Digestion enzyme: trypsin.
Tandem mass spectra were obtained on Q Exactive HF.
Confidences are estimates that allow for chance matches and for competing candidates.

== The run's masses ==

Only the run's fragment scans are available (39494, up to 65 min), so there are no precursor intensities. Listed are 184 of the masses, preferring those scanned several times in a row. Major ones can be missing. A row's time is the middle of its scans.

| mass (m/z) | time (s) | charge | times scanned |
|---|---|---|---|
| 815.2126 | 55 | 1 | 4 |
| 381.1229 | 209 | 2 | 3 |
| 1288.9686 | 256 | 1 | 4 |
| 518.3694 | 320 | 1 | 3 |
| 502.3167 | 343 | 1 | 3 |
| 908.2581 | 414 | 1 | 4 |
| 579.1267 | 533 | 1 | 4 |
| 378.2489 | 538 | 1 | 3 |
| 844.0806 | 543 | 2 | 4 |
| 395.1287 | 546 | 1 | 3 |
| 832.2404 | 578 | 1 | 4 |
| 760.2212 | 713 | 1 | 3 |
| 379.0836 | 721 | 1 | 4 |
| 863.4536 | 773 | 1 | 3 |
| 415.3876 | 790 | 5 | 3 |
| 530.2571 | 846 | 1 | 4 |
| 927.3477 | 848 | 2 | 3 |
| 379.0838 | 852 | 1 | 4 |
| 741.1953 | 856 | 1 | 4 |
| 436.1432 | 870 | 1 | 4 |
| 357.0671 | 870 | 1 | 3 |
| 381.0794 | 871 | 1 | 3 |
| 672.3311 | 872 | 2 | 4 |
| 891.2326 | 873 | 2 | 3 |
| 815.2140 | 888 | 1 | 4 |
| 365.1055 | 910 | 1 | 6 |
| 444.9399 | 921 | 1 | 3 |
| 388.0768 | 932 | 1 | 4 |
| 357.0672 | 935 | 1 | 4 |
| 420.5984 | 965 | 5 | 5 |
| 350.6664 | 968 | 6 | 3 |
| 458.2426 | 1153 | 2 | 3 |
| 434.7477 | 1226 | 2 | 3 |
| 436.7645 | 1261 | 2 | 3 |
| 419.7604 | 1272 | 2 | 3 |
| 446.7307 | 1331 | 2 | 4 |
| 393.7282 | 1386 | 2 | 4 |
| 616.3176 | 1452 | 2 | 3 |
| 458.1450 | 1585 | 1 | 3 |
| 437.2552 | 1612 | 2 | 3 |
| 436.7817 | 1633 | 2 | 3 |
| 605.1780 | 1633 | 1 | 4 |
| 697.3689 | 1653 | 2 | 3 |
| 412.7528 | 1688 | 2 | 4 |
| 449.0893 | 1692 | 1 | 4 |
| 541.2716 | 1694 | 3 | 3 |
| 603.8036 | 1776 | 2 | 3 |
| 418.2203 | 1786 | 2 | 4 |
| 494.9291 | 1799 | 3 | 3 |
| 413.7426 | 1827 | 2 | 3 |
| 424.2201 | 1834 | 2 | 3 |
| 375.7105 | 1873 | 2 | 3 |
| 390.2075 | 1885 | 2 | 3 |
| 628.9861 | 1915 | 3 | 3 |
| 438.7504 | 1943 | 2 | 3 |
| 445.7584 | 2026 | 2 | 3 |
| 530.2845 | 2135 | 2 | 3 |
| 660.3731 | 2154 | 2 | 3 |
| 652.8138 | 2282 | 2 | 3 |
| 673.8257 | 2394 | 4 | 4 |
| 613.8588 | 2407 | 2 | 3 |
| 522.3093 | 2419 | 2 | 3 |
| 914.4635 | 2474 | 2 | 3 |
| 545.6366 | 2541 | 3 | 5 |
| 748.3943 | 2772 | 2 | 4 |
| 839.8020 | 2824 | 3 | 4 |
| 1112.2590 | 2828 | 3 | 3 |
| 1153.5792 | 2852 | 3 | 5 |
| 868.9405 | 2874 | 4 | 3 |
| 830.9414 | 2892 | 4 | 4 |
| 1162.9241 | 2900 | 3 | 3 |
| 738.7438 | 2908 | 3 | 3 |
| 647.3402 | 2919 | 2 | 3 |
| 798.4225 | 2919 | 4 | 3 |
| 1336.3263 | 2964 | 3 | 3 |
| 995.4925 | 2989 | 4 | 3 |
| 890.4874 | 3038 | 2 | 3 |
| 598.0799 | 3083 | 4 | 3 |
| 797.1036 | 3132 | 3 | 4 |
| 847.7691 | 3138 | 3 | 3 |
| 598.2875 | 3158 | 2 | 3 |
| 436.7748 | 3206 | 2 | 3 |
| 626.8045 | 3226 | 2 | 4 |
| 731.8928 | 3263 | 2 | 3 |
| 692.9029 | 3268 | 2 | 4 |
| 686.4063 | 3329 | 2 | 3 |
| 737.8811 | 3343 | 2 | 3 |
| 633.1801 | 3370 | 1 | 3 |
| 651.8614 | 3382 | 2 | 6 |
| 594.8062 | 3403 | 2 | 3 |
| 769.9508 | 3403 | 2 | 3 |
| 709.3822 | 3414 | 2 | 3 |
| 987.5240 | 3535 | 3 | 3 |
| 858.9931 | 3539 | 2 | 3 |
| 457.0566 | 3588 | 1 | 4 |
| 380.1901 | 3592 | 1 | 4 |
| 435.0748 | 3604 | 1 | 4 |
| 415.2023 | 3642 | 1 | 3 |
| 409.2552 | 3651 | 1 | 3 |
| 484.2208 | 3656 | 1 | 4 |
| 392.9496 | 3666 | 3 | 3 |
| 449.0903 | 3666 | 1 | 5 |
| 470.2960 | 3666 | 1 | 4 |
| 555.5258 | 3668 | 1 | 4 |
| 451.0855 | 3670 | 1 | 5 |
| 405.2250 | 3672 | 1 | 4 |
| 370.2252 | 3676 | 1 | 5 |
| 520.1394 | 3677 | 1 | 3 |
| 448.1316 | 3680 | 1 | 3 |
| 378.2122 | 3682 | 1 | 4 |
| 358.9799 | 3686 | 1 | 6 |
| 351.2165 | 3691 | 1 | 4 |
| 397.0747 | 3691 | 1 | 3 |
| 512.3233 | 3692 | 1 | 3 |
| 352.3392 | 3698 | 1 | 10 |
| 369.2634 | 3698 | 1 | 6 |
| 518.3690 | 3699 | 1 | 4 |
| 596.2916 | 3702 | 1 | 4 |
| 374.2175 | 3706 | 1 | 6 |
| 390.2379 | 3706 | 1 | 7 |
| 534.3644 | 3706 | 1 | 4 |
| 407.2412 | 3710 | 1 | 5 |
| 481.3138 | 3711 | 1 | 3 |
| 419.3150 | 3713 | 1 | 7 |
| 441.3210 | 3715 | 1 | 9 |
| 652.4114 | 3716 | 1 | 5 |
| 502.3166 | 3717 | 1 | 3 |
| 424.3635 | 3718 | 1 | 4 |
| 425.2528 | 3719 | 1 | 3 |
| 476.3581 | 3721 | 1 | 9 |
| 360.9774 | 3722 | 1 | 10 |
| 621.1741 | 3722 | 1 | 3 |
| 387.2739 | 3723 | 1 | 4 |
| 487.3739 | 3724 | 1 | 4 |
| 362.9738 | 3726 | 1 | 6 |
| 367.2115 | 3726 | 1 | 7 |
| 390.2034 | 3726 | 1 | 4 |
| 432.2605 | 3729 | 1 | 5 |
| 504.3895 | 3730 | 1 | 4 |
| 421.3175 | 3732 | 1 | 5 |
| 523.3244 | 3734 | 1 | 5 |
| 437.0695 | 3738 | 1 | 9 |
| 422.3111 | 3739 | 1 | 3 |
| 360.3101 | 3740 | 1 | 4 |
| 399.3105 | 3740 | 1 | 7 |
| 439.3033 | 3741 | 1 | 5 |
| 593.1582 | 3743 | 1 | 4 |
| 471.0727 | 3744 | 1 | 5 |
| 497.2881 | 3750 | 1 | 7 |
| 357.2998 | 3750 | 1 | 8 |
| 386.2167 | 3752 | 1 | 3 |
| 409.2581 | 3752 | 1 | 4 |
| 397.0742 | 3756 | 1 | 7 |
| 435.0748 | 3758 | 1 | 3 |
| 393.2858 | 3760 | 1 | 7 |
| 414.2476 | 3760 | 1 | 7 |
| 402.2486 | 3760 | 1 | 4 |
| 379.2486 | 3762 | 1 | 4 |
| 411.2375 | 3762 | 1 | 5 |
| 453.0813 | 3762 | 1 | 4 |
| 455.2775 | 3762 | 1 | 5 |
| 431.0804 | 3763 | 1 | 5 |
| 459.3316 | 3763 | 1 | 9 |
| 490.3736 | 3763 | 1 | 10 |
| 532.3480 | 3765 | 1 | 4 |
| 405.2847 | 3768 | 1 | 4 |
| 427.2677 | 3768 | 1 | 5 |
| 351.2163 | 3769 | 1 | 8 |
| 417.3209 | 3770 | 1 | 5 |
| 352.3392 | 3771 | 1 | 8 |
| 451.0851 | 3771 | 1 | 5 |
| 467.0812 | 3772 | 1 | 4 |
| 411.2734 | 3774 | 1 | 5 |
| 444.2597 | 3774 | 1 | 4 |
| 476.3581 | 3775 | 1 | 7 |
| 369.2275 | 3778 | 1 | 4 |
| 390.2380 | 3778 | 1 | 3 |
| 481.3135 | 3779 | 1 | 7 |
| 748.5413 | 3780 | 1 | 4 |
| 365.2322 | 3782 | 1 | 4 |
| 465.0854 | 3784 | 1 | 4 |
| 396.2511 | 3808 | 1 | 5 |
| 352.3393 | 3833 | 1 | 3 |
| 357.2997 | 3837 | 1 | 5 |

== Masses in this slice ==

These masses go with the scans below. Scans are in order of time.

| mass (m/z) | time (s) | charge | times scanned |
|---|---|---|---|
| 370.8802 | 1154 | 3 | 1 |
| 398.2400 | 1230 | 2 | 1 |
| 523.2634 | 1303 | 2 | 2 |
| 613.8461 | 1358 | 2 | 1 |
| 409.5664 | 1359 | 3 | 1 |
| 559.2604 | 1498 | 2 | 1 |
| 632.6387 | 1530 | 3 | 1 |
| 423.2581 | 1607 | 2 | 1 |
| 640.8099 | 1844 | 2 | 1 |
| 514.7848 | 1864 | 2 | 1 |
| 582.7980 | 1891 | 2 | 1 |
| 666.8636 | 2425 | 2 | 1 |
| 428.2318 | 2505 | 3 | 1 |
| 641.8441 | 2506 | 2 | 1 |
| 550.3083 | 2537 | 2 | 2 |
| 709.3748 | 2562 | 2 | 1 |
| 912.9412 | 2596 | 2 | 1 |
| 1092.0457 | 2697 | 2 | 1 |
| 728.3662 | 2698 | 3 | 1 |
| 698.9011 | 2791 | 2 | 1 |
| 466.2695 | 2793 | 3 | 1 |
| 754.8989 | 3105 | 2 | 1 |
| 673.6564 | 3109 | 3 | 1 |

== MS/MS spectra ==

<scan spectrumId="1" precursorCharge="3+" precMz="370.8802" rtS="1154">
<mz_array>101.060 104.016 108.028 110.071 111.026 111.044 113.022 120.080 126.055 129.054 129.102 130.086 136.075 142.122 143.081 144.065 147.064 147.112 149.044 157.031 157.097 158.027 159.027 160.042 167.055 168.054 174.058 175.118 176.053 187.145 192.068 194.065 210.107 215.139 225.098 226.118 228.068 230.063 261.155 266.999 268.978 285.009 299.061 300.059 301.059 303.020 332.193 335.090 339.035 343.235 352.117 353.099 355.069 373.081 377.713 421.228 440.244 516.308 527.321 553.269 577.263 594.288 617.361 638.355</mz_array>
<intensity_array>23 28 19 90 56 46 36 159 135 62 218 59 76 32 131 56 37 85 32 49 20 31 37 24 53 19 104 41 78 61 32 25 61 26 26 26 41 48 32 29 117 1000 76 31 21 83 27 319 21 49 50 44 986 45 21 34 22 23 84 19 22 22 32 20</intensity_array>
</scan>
Ion assignments: Imm-H 110.07, y1-18 129.10, y1-17 130.09, y1 147.11, y2 261.16, y3 332.19, y7^2 377.71, y8^2 421.23, y5 516.31, y6 617.36
Match: LGVSHTAIANK
P(correct): 90%
Not ruled out: none close

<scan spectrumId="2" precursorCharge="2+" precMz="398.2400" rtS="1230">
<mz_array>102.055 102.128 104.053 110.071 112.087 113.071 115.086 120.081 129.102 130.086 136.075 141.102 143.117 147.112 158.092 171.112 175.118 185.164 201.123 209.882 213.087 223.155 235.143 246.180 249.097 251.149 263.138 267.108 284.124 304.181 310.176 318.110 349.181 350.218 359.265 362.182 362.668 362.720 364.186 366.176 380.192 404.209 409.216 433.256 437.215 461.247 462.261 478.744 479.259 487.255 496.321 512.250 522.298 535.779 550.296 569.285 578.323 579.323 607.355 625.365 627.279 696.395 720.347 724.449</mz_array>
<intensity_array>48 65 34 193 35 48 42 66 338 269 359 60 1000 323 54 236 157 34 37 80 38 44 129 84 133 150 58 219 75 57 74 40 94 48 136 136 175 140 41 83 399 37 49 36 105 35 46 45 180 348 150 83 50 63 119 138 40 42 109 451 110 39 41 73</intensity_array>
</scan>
Ion assignments: Imm-E 102.06, Imm-H 110.07, y1-18 129.10, y1-17 130.09, a2 143.12, y1 147.11, b2 171.11, internal HL-28 223.16, y2 246.18, internal EH-18 249.10, internal HL 251.15, internal EH 267.11, y5-18^2 304.18, internal HLV 350.22, y3 359.27, internal EHL-18 362.18, y6^2 362.72, internal VEH 366.18, internal EHL 380.19, a4 409.22, b4 437.22, internal VEHL 479.26, y4 496.32, a5 522.30, b5 550.30, y5-18 607.36, y5 625.37
Match: AVEHLVK
P(correct): 99%
Not ruled out: none close

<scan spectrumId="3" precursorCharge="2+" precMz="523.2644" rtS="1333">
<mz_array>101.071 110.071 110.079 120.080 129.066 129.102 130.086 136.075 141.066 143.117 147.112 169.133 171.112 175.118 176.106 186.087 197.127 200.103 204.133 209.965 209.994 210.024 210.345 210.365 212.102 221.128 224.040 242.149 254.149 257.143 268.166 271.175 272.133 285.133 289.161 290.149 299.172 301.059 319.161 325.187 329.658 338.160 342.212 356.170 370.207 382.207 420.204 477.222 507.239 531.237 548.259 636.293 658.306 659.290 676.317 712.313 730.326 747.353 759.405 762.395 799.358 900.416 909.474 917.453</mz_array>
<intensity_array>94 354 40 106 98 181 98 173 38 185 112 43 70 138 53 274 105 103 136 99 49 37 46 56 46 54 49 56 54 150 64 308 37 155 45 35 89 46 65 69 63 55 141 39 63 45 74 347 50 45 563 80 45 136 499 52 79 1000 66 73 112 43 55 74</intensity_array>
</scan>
Ion assignments: a2 101.07, b2 129.07, internal GL-28 143.12, internal GL 171.11, y1 175.12, b3 186.09, internal AQ 200.10, internal AGL 242.15, a4 271.18, y2-17 272.13, y2 289.16, b4 299.17, a5 342.21, b5 370.21, y3 420.20, y4 477.22, y5-17 531.24, y5 548.26, y6-17 659.29, y6 676.32, y7-17 730.33, y7 747.35, y9 917.45
Match: GAGLAQAGMNR
P(correct): 99%
Not ruled out: none close

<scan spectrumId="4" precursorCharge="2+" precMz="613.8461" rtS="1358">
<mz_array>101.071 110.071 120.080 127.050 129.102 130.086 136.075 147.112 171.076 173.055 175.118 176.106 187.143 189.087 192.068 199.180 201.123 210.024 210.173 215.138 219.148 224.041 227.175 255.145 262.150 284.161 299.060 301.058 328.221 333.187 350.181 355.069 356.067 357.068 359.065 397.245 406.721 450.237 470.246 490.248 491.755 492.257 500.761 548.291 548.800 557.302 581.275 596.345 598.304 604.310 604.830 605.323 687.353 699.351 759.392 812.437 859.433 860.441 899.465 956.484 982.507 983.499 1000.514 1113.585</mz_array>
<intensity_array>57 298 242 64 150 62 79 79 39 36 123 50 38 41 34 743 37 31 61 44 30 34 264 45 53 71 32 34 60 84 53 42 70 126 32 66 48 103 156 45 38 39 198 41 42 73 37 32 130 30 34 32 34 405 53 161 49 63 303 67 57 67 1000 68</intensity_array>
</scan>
Ion assignments: Imm-Q 101.07, Imm-H 110.07, internal TS-18 171.08, y1 175.12, internal IT-28 187.14, internal TS 189.09, a2 199.18, internal SL 201.12, internal IT 215.14, b2 227.18, y2 262.15, b3 328.22, y3 333.19, y6^2 350.18, b4-18 397.25, y7^2 406.72, y8^2 450.24, y4 470.25, y9-18^2 491.76, y9-18^2 13C 492.26, y9^2 500.76, y10^2 557.30, y5-17 581.28, y5 598.30, y6 699.35, y7 812.44, y8 899.47, y9-18 982.51, y9 1000.51
Match: IITSLTQHASR
P(correct): 99%
Not ruled out: none close

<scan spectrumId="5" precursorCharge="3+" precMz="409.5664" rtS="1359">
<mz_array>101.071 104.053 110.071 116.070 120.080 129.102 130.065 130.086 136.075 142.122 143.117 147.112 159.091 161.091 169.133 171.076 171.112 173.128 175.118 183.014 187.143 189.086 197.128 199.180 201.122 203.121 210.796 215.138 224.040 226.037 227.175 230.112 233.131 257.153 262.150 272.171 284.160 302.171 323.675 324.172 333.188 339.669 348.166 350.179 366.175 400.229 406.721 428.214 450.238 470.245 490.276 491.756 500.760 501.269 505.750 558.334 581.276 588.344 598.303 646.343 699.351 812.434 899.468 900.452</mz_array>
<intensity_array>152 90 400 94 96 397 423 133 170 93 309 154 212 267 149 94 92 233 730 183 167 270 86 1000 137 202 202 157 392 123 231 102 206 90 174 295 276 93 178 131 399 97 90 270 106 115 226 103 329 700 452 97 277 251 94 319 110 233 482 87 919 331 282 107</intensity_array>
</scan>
Same neutral mass as scan 4, at another charge and at about the same time. Recurring here: scan 4's y5, y6, y6^2, y7, y7^2, y8, y8^2 and y9^2.
Ion assignments: Imm-Q 101.07, Imm-H 110.07, internal TS-28 161.09, internal TS-18 171.08, internal SL-28 173.13, y1 175.12, internal IT-28 187.14, internal TS 189.09, internal IT-18 197.13, a2 199.18, internal SL 201.12, internal IT 215.14, b2 227.18, internal TQ 230.11, y2 262.15, internal ITS-18 284.16, internal ITS 302.17, y3 333.19, y6^2 350.18, y7^2 406.72, y8^2 450.24, y4 470.25, y9-18^2 491.76, y9^2 500.76, y5-17 581.28, y5 598.30, y6 699.35, y7 812.43, y8 899.47
Match: IITSLTQHASR
P(correct): 99%
Not ruled out: none close

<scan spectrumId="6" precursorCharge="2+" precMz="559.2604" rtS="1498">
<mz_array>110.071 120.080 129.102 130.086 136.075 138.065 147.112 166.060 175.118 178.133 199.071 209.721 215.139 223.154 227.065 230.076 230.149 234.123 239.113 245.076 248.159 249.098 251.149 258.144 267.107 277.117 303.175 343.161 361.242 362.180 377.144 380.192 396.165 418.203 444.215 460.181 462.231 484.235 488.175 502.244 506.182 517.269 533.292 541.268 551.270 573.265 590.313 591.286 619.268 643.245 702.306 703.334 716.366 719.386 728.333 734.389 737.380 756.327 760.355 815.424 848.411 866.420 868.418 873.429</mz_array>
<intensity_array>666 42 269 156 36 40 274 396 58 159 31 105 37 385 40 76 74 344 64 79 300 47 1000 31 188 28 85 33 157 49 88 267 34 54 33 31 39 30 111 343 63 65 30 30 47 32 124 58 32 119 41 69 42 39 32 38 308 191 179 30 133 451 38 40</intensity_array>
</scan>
Ion assignments: y1 175.12, b2-18 227.07, b2 245.08, y3 303.18, y4 418.20, y5 517.27, y7 703.33, y8 760.36
Match: EDLGGEVDAGR
P(correct): 90%
Not ruled out: none close

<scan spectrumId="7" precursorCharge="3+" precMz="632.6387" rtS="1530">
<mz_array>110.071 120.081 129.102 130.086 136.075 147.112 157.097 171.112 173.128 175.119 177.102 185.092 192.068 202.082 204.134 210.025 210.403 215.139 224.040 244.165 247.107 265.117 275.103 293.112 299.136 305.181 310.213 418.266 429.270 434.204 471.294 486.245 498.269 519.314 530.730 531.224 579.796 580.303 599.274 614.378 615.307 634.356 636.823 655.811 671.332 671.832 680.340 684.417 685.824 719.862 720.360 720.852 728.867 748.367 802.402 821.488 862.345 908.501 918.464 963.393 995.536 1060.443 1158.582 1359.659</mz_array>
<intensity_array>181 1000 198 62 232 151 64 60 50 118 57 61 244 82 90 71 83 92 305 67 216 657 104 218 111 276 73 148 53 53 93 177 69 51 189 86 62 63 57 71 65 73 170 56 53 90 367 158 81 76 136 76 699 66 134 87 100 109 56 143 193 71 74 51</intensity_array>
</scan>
Ion assignments: Imm-H 110.07, Imm-F 120.08, y1-18 129.10, y1-17 130.09, Imm-Y 136.08, y1 147.11, internal PS-28 157.10, internal PS 185.09, internal SN 202.08, a2 265.12, b2-18 275.10, b2 293.11, internal PSN 299.14, y4 471.29, y13^3 486.25, y9^2 498.27, y10^2 579.80, y10^2 13C 580.30, y11^2 636.82, y12-18^2 671.33, y12-17^2 671.83, y12^2 680.34, y6 684.42, y13-18^2 719.86, y13-17^2 720.36, y13^2 728.87, y14^2 802.40, y8 908.50, y9 995.54, y10 1158.58, y12 1359.66
Match: EYFPSNYSSHGRPNIK
P(correct): 99%
Not ruled out: none close

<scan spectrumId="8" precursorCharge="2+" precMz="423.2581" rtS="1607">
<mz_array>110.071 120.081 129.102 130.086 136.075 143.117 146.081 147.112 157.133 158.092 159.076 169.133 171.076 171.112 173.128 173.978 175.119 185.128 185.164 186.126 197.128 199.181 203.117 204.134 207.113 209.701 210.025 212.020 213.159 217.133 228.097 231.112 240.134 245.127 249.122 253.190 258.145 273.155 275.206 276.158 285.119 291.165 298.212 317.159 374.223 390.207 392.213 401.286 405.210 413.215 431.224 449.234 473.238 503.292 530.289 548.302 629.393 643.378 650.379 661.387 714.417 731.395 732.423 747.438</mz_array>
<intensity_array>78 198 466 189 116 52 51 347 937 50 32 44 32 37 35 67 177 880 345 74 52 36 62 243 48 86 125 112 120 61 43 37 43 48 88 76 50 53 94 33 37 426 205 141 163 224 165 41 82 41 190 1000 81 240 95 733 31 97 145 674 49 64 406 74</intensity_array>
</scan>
Ion assignments: y1-18 129.10, y1-17 130.09, y1 147.11, a2 157.13, internal GT 159.08, b2 185.13, internal LV-28 185.16, y2 204.13, internal LV 213.16, internal VGT-18 240.13, internal VGT 258.15, y3-18 273.16, y3 291.17, b3 298.21, y4 392.21, y5-18 431.22, y5 449.23, y6-18 530.29, y6 548.30, y7-18 643.38, y7 661.39, y8-18 714.42, y8 732.42
Match: LALVGTSGK
P(correct): 99%
Not ruled out: none close

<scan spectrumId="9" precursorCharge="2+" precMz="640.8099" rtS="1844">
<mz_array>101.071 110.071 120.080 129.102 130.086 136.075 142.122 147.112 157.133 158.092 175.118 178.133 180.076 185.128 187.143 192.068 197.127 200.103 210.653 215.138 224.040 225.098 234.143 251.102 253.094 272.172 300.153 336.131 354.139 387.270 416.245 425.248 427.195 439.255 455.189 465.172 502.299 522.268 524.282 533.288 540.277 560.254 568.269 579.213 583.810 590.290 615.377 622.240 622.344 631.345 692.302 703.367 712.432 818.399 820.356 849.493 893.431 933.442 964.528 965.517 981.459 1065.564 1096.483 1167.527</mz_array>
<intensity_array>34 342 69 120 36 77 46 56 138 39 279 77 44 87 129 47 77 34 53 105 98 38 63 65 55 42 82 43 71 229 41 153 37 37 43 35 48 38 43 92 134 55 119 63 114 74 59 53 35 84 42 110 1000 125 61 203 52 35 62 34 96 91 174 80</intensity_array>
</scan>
Ion assignments: Imm-Y 136.08, a2 157.13, y1-17 158.09, y1 175.12, b2 185.13, b3 300.15, y5 590.29, y6 703.37, y7 818.40, y8 981.46, y9 1096.48, y10 1167.53
Match: LADYDLNEATR
P(correct): 99%
Not ruled out: none close
Probable second peptide in the scan: LTTDHPIDLVR, charge 2, m/z 640.35; its peaks: b2 215.14, y3 387.27, y4 502.30, b5 568.27, y5 615.38, y6 712.43, y7 849.49, b8 893.43, y9 1065.56

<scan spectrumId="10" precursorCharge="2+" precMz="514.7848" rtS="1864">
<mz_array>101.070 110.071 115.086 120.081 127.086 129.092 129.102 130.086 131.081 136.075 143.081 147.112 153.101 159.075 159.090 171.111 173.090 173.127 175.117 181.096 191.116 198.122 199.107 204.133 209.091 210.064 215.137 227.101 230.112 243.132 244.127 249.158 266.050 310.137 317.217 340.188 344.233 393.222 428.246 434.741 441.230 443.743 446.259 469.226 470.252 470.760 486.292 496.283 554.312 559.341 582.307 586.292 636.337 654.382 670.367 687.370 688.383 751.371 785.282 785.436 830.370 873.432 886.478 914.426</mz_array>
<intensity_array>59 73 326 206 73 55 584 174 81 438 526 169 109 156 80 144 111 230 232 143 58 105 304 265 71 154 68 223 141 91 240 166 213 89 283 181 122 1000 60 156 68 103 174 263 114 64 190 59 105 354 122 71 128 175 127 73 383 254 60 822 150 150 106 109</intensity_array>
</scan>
Ion assignments: a2 115.09, y1-18 129.10, y1-17 130.09, b2 143.08, y1 147.11, internal LG 171.11, internal AT 173.09, internal TP-18 181.10, internal TP 199.11, y2 204.13, internal PE-18 209.09, internal EL-28 215.14, internal PE 227.10, internal EL 243.13, b3 244.13, y3 317.22, y7^2 393.22, y4-18 428.25, y8-18^2 434.74, internal TPEL 441.23, y8^2 443.74, y4 446.26, internal PELE 469.23, y5 559.34, internal PELEL 582.31, y6-18 670.37, y6 688.38, y7 785.44, y8 886.48
Match: AATPELELGK
P(correct): 99%
Not ruled out: none close

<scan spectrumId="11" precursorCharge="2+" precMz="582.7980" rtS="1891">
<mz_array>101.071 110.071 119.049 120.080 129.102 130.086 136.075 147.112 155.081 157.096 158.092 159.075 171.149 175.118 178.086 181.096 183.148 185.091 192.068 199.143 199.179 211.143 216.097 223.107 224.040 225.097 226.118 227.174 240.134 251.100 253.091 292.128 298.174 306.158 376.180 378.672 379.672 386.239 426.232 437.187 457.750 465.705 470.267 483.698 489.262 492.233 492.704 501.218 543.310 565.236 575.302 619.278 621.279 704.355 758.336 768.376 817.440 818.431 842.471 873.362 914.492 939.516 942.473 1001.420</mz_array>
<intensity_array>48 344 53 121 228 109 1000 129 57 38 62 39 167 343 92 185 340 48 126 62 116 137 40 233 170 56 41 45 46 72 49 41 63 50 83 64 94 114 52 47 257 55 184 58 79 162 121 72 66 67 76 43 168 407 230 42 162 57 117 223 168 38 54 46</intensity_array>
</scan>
Ion assignments: Imm-Q 101.07, y1-18 129.10, y1-17 130.09, Imm-Y 136.08, y1 147.11, a2 223.11, b2 251.10, internal SPL 298.17, y3 376.18, internal PLSQ 426.23, y8^2 457.75, y4 489.26, y6 704.36, y7 817.44, y8 914.49
Match: YSPLSQINDK
P(correct): 99%
Not ruled out: none close

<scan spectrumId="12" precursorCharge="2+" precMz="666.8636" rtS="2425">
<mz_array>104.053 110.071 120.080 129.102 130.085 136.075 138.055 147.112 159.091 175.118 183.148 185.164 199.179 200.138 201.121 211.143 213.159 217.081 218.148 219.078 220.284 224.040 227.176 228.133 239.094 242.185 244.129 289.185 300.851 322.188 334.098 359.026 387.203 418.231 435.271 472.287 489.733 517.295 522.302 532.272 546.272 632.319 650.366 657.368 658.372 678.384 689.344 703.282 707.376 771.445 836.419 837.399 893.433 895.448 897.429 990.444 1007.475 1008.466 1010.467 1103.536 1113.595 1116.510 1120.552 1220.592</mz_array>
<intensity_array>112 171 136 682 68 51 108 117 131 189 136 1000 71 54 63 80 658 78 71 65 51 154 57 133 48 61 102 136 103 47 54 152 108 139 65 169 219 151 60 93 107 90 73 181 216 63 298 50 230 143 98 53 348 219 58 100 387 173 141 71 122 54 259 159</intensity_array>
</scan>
Ion assignments: Imm-F 120.08, y1-18 129.10, y1-17 130.09, y1 147.11, a2 185.16, internal IL-28 199.18, y2-18 200.14, y2-17 201.12, b2 213.16, y2 218.15, internal IL 227.18, internal LN 228.13, y3 289.19, y4 418.23, y5 517.30, y6 632.32, y7 689.34, y8 836.42, y9 893.43, y10-17 990.44, y10 1007.48, y11-17 1103.54, y11 1120.55
Match: VILNGFGDVEAAK
P(correct): 99%
Not ruled out: none close
Probable second peptide in the scan: KFHQQHGDIILKPLDGMGGASIFR, charge 4, m/z 667.11; its peaks: y1 175.12, y2 322.19, y3 435.27, y4 522.30, y7 707.38, y10 1010.47

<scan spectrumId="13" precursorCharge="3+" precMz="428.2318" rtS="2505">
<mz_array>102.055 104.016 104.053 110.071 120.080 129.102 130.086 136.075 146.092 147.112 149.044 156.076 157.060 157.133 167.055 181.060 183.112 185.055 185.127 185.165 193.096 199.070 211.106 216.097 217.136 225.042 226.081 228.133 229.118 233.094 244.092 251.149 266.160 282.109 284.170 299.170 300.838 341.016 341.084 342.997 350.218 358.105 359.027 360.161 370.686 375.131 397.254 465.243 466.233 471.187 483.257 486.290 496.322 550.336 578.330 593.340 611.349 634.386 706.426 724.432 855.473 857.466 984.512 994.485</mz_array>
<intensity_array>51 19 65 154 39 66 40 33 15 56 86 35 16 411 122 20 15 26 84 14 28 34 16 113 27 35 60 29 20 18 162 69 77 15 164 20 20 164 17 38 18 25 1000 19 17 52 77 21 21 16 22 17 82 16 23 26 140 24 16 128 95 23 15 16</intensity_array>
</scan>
Ion assignments: Imm-E 102.06, Imm-M 104.05, Imm-H 110.07, y1-18 129.10, y1-17 130.09, y1 147.11, a2 157.13, b2 185.13, y2-18 266.16, y2 284.17, b3 299.17, internal VLH 350.22, internal NEM 375.13, y3 397.25, internal DVLH 465.24, y4 496.32, y5-18 593.34, y5 611.35, y6-18 706.43, y6 724.43, y7 855.47, y8 984.51
Match: ALNEMLDVLHK
P(correct): 99%
Not ruled out: none close

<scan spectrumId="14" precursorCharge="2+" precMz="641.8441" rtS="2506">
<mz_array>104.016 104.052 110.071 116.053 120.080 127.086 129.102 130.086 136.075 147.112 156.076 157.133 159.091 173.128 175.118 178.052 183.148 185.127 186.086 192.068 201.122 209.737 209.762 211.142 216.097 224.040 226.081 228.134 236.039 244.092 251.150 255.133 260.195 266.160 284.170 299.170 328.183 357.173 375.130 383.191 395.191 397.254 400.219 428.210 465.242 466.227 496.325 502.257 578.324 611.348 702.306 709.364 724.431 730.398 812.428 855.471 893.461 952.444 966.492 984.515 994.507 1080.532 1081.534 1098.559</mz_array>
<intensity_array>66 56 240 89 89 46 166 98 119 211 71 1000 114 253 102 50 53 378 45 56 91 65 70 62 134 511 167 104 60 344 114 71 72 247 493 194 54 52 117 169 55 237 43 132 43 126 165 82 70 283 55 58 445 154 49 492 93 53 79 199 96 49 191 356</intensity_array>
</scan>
Same neutral mass as scan 13, at another charge and at about the same time. The peaks in common include that scan's y1, y2, y3, y4, y5, y6, y7 and y8.
Ion assignments: Imm-M 104.05, Imm-H 110.07, y1-18 129.10, y1-17 130.09, y1 147.11, a2 157.13, b2 185.13, internal NE-28 216.10, internal NE-18 226.08, internal LN 228.13, internal NE 244.09, internal LH 251.15, y2-18 266.16, y2 284.17, b3 299.17, internal LDV 328.18, internal LNE 357.17, internal NEM 375.13, y3 397.25, a4 400.22, b4 428.21, internal DVLH 465.24, y4 496.33, y5 611.35, y6 724.43, y7 855.47, y8 984.52, y9-17 1081.53, y9 1098.56
Match: ALNEMLDVLHK
P(correct): 99%
Not ruled out: none close

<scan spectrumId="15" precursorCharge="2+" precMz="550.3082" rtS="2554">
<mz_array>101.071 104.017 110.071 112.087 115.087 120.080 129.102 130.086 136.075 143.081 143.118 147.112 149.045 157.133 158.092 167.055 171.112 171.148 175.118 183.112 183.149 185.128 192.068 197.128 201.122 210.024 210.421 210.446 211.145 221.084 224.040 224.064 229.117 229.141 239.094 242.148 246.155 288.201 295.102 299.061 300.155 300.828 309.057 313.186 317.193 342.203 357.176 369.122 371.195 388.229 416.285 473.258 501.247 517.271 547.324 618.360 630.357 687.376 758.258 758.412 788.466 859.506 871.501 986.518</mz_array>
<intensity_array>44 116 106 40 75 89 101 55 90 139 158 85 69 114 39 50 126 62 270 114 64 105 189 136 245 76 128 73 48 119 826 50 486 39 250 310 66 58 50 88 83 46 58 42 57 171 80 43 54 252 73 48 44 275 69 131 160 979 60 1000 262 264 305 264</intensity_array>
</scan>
Ion assignments: Imm-R-17 112.09, internal AA-28 115.09, internal AA 143.08, internal GL-28 143.12, internal IA-28 157.13, y1-17 158.09, internal GL 171.11, y1 175.12, internal IA 185.13, a2 201.12, b2 229.12, internal IAG 242.15, y2 246.16, internal DIA 300.16, y3 317.19, b3 342.20, internal DIAG 357.18, y8-17^2 371.20, y4 388.23, y5 517.27, y6 630.36, y7 687.38, y8 758.41, y9 871.50, y10 986.52
Match: IDIAGLEAAAR
P(correct): 98%
Not ruled out: none close

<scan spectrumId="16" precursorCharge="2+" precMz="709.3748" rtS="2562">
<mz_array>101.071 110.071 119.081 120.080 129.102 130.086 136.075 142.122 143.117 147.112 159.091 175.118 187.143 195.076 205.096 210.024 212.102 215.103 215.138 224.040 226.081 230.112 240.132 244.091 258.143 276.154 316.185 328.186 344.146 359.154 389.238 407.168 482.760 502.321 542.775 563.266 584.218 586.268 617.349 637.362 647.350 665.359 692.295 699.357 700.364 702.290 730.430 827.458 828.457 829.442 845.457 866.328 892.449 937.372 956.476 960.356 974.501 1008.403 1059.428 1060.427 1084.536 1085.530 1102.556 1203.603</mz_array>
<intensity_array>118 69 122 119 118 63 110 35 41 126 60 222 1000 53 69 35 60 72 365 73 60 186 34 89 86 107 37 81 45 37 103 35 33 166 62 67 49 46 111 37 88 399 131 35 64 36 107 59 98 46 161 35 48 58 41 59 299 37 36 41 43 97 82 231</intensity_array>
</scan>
Ion assignments: Imm-Q 101.07, y1-18 129.10, y1-17 130.09, y1 147.11, a2 187.14, internal TQ-18 212.10, b2 215.14, internal TQ 230.11, y2-18 258.14, y2 276.15, b3 316.19, internal DLD 344.15, internal TQE 359.15, y3 389.24, y4 502.32, y9-18^2 542.78, y5 617.35, p-18^2 700.36, y6 730.43, y7 845.46, y8 974.50, y9-18 1084.54, y9-17 1085.53, y9 1102.56, y10 1203.60
Match: TLTQEDLDLLEK
P(correct): 99%
Not ruled out: none close

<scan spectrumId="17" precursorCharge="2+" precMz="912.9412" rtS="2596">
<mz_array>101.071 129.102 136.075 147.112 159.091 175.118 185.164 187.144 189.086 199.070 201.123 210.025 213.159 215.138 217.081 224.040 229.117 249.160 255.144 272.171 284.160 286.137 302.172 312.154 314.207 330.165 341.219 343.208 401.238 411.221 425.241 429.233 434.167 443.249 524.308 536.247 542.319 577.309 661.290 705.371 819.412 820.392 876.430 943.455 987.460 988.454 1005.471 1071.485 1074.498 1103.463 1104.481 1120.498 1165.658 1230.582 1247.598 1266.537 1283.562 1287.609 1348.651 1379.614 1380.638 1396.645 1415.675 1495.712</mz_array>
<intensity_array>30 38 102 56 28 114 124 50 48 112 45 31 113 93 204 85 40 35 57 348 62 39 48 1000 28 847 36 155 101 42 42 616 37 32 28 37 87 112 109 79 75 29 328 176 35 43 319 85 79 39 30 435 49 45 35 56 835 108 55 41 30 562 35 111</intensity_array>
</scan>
Ion assignments: Imm-Q 101.07, Imm-Y 136.08, y1 175.12, internal LV-28 185.16, internal TL-28 187.14, a2 189.09, b2-18 199.07, internal LV 213.16, internal TL 215.14, b2 217.08, y2-17 255.14, y2 272.17, a3 302.17, b3-18 312.15, internal TLV 314.21, b3 330.17, y3 343.21, a4 401.24, b4-18 411.22, b4 429.23, b5-18 524.31, b5 542.32, y5 577.31, y7 819.41, y8 876.43, y9-18 987.46, b9-18 988.45, y9 1005.47, y10-17 1103.46, y11-17 1266.54, y11 1283.56, y12-17 1379.61, y12 1396.65, y13 1495.71
Match: DTLVIYDEGNQFSAPR
P(correct): 99%
Not ruled out: none close

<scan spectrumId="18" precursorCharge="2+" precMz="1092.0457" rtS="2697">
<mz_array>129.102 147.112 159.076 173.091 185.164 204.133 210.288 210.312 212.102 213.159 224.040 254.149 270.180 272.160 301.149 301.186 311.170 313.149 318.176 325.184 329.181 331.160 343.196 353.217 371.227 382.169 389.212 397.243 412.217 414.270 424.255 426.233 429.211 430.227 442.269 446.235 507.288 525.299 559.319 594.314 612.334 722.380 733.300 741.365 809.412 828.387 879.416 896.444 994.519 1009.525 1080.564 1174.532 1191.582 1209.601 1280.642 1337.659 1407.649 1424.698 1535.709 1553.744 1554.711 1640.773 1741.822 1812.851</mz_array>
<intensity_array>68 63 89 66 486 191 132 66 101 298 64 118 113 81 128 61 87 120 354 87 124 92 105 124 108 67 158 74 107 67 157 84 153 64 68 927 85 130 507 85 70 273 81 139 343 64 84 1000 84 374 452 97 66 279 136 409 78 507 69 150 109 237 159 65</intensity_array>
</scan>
Ion assignments: y1-18 129.10, y1 147.11, internal GT 159.08, internal TA 173.09, a2 185.16, y2 204.13, b2 213.16, internal IGT-18 254.15, b3 270.18, internal IGT 272.16, y3-17 301.15, y3 318.18, internal GTAT 331.16, internal IGTA 343.20, b4-18 353.22, b4 371.23, y4 389.21, a5 414.27, b5-18 424.26, y5-17 429.21, b5 442.27, y5 446.24, b6-18 525.30, y6 559.32, b7-18 612.33, y7 722.38, y8 809.41, y9-17 879.42, y9 896.44, y10 1009.53, y11 1080.56, y12 1209.60, y13 1280.64, y14 1337.66, y15 1424.70, y16 1553.74, y17 1640.77, y18 1741.82, y19 1812.85
Match: VIGTATSESGAEAISSYLGANGK
P(correct): 99%
Not ruled out: none close

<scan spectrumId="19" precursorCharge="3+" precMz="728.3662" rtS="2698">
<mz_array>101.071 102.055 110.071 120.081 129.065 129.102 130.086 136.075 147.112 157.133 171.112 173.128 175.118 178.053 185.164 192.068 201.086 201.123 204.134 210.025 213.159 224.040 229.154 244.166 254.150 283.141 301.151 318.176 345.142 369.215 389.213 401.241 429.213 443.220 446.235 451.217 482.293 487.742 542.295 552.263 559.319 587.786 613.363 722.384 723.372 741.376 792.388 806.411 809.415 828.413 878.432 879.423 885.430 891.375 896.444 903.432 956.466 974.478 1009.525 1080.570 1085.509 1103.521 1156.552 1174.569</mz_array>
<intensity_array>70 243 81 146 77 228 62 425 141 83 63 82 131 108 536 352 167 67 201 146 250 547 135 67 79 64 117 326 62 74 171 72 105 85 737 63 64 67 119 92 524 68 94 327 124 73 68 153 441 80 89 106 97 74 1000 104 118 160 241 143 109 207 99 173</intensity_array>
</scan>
The same neutral mass as scan 18, in a different charge state and at about the same time. Recurring here: that scan's y4, y5, y6, y7, y8, y9, y10 and y11.
Ion assignments: internal GA-28 101.07, Imm-E 102.06, internal GA 129.07, y1-18 129.10, y1-17 130.09, Imm-Y 136.08, y1 147.11, internal IG 171.11, internal IS-28 173.13, a2 185.16, internal AE 201.09, internal IS 201.12, y2 204.13, b2 213.16, y3-17 301.15, y3 318.18, internal ESGA 345.14, y4 389.21, y5-17 429.21, y5 446.24, internal ISSY 451.22, y6-17 542.30, y6 559.32, y7 722.38, b8-18 741.38, y8-17 792.39, y8 809.42, b9-18 828.41, y9-18 878.43, y9-17 879.42, b10-18 885.43, y9 896.44, b10 903.43, b11-18 956.47, b11 974.48, y10 1009.53, y11 1080.57, b12-18 1085.51, b12 1103.52, b13-18 1156.55, b13 1174.57
Match: VIGTATSESGAEAISSYLGANGK
P(correct): 99%
Not ruled out: none close

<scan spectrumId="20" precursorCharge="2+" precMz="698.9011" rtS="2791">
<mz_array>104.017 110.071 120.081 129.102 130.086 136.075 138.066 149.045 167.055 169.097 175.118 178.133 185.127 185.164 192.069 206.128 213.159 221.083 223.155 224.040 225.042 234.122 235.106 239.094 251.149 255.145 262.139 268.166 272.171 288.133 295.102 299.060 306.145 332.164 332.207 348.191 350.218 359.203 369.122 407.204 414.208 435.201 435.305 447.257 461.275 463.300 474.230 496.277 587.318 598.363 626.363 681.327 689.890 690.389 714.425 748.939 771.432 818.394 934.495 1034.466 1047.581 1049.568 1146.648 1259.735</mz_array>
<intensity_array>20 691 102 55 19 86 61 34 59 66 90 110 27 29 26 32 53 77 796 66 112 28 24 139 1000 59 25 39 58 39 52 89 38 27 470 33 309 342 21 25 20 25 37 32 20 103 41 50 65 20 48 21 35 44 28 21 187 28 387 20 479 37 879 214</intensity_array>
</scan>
Ion assignments: Imm-H 110.07, Imm-Y 136.08, y1 175.12, internal AL 185.13, internal LV-28 185.16, internal LV 213.16, a2 223.16, internal YA 235.11, b2 251.15, y2-17 255.15, y2 272.17, b3-18 332.21, internal IYA 348.19, b3 350.22, y3 359.20, a4 435.31, internal VIYA 447.26, internal IYAL 461.28, b4 463.30, y4 474.23, y5 587.32, b5 626.36, p-18^2 689.89, p-17^2 690.39, y7 771.43, y8 934.50, y9 1047.58, y10 1146.65, y11 1259.74
Match: HLVIYALLDSPR
P(correct): 99%
Not ruled out: none close

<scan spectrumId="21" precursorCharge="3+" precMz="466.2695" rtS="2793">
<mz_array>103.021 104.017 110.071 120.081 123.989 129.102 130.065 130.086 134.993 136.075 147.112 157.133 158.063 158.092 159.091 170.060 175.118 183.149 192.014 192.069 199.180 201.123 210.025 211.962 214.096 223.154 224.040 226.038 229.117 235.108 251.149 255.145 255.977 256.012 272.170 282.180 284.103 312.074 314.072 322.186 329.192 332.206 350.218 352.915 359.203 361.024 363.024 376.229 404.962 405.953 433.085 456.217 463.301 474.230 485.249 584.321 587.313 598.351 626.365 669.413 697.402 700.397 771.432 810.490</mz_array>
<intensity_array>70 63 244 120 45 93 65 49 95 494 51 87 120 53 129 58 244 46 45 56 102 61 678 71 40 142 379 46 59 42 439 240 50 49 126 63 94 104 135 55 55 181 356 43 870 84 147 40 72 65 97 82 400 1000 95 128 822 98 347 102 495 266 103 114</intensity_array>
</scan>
Same neutral mass as scan 20, in a different charge state and at about the same time. Recurring here: scan 20's b4, b5, y1, y2, y3, y4, y5 and y7.
Ion assignments: Imm-H 110.07, Imm-Y 136.08, y1-17 158.09, y1 175.12, internal LD-28 201.12, a2 223.15, internal LD 229.12, internal YA 235.11, b2 251.15, y2-17 255.15, y2 272.17, b3-18 332.21, b3 350.22, y3 359.20, y4-18 456.22, b4 463.30, y4 474.23, y5 587.31, b5 626.37, b6 697.40, y6 700.40, y7 771.43, b7 810.49
Match: HLVIYALLDSPR
P(correct): 99%
Not ruled out: none close

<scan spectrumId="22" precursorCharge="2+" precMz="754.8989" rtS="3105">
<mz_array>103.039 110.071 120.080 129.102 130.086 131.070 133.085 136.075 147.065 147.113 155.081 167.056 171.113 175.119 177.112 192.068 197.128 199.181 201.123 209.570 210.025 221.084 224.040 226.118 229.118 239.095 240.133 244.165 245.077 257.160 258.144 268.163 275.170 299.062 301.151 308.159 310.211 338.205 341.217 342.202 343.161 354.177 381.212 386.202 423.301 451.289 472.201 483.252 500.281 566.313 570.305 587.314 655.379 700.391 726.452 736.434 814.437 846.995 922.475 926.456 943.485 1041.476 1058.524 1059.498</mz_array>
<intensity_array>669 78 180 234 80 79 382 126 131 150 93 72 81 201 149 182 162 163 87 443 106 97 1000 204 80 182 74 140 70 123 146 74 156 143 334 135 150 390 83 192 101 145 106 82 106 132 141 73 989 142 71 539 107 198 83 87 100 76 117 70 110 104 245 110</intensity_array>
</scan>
Ion assignments: y1-18 129.10, y1-17 130.09, y1 147.11, a2 197.13, y2-18 257.16, y2-17 258.14, y2 275.17, a3 310.21, b3 338.21, internal LLD 342.20, internal PQQ 354.18, y3-17 386.20, b4 451.29, internal LDEN 472.20, y4-17 483.25, y4 500.28, b5 566.31, y5 587.31, y6 700.39, y7 814.44, b8 922.48, y8-17 926.46, y8 943.49, y9-17 1041.48, y9 1058.52
Match: (pyro)-QLLLDENLSPQQK
P(correct): 99%
Not ruled out: none close

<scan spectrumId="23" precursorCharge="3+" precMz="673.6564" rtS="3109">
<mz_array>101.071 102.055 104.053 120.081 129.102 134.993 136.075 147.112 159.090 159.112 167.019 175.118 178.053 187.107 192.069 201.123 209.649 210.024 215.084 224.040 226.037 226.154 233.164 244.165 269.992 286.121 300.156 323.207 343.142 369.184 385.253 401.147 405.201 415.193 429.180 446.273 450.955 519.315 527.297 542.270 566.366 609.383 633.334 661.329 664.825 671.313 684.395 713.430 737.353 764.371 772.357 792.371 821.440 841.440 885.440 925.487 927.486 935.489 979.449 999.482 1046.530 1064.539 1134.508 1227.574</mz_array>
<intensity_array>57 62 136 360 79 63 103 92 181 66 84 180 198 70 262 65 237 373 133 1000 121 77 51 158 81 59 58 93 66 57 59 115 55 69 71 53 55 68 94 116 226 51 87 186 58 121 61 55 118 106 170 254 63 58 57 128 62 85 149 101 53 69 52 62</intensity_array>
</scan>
Ion assignments: Imm-E 102.06, Imm-M 104.05, Imm-F 120.08, Imm-Y 136.08, y1 175.12, internal PMN 343.14, b3 415.19, y4 542.27, a5 633.33, b5 661.33, y5 671.31, a6 764.37, y6 772.36, b6 792.37, y7 885.44, y8 999.48, b9 1134.51, y10 1227.57
Match: REEFVMPMNLTEFYGR
P(correct): 50%
Not ruled out: REEFVMPMNITEFYGR (prob. 50%)
The sequence fits with Ile and with Leu.

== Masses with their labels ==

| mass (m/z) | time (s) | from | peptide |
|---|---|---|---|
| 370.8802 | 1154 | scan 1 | LGVSHTAIANK |
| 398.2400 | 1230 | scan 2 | AVEHLVK |
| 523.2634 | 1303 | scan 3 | GAGLAQAGMNR |
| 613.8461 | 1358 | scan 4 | IITSLTQHASR |
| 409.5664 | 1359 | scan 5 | IITSLTQHASR |
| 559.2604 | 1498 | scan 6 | EDLGGEVDAGR |
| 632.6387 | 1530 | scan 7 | EYFPSNYSSHGRPNIK |
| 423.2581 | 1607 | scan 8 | LALVGTSGK |
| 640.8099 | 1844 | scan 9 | LADYDLNEATR |
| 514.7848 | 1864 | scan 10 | AATPELELGK |
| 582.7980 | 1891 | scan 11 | YSPLSQINDK |
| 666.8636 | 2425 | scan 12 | VILNGFGDVEAAK |
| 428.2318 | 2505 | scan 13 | ALNEMLDVLHK |
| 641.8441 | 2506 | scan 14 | ALNEMLDVLHK |
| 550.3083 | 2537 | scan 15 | IDIAGLEAAAR |
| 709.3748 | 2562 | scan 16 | TLTQEDLDLLEK |
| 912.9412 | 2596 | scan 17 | DTLVIYDEGNQFSAPR |
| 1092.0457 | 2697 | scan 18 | VIGTATSESGAEAISSYLGANGK |
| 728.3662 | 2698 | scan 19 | VIGTATSESGAEAISSYLGANGK |
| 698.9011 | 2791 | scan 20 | HLVIYALLDSPR |
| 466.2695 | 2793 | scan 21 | HLVIYALLDSPR |
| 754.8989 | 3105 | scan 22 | (pyro)-QLLLDENLSPQQK |
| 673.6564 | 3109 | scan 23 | REEFVMPMNLTEFYGR (I or L uncertain) |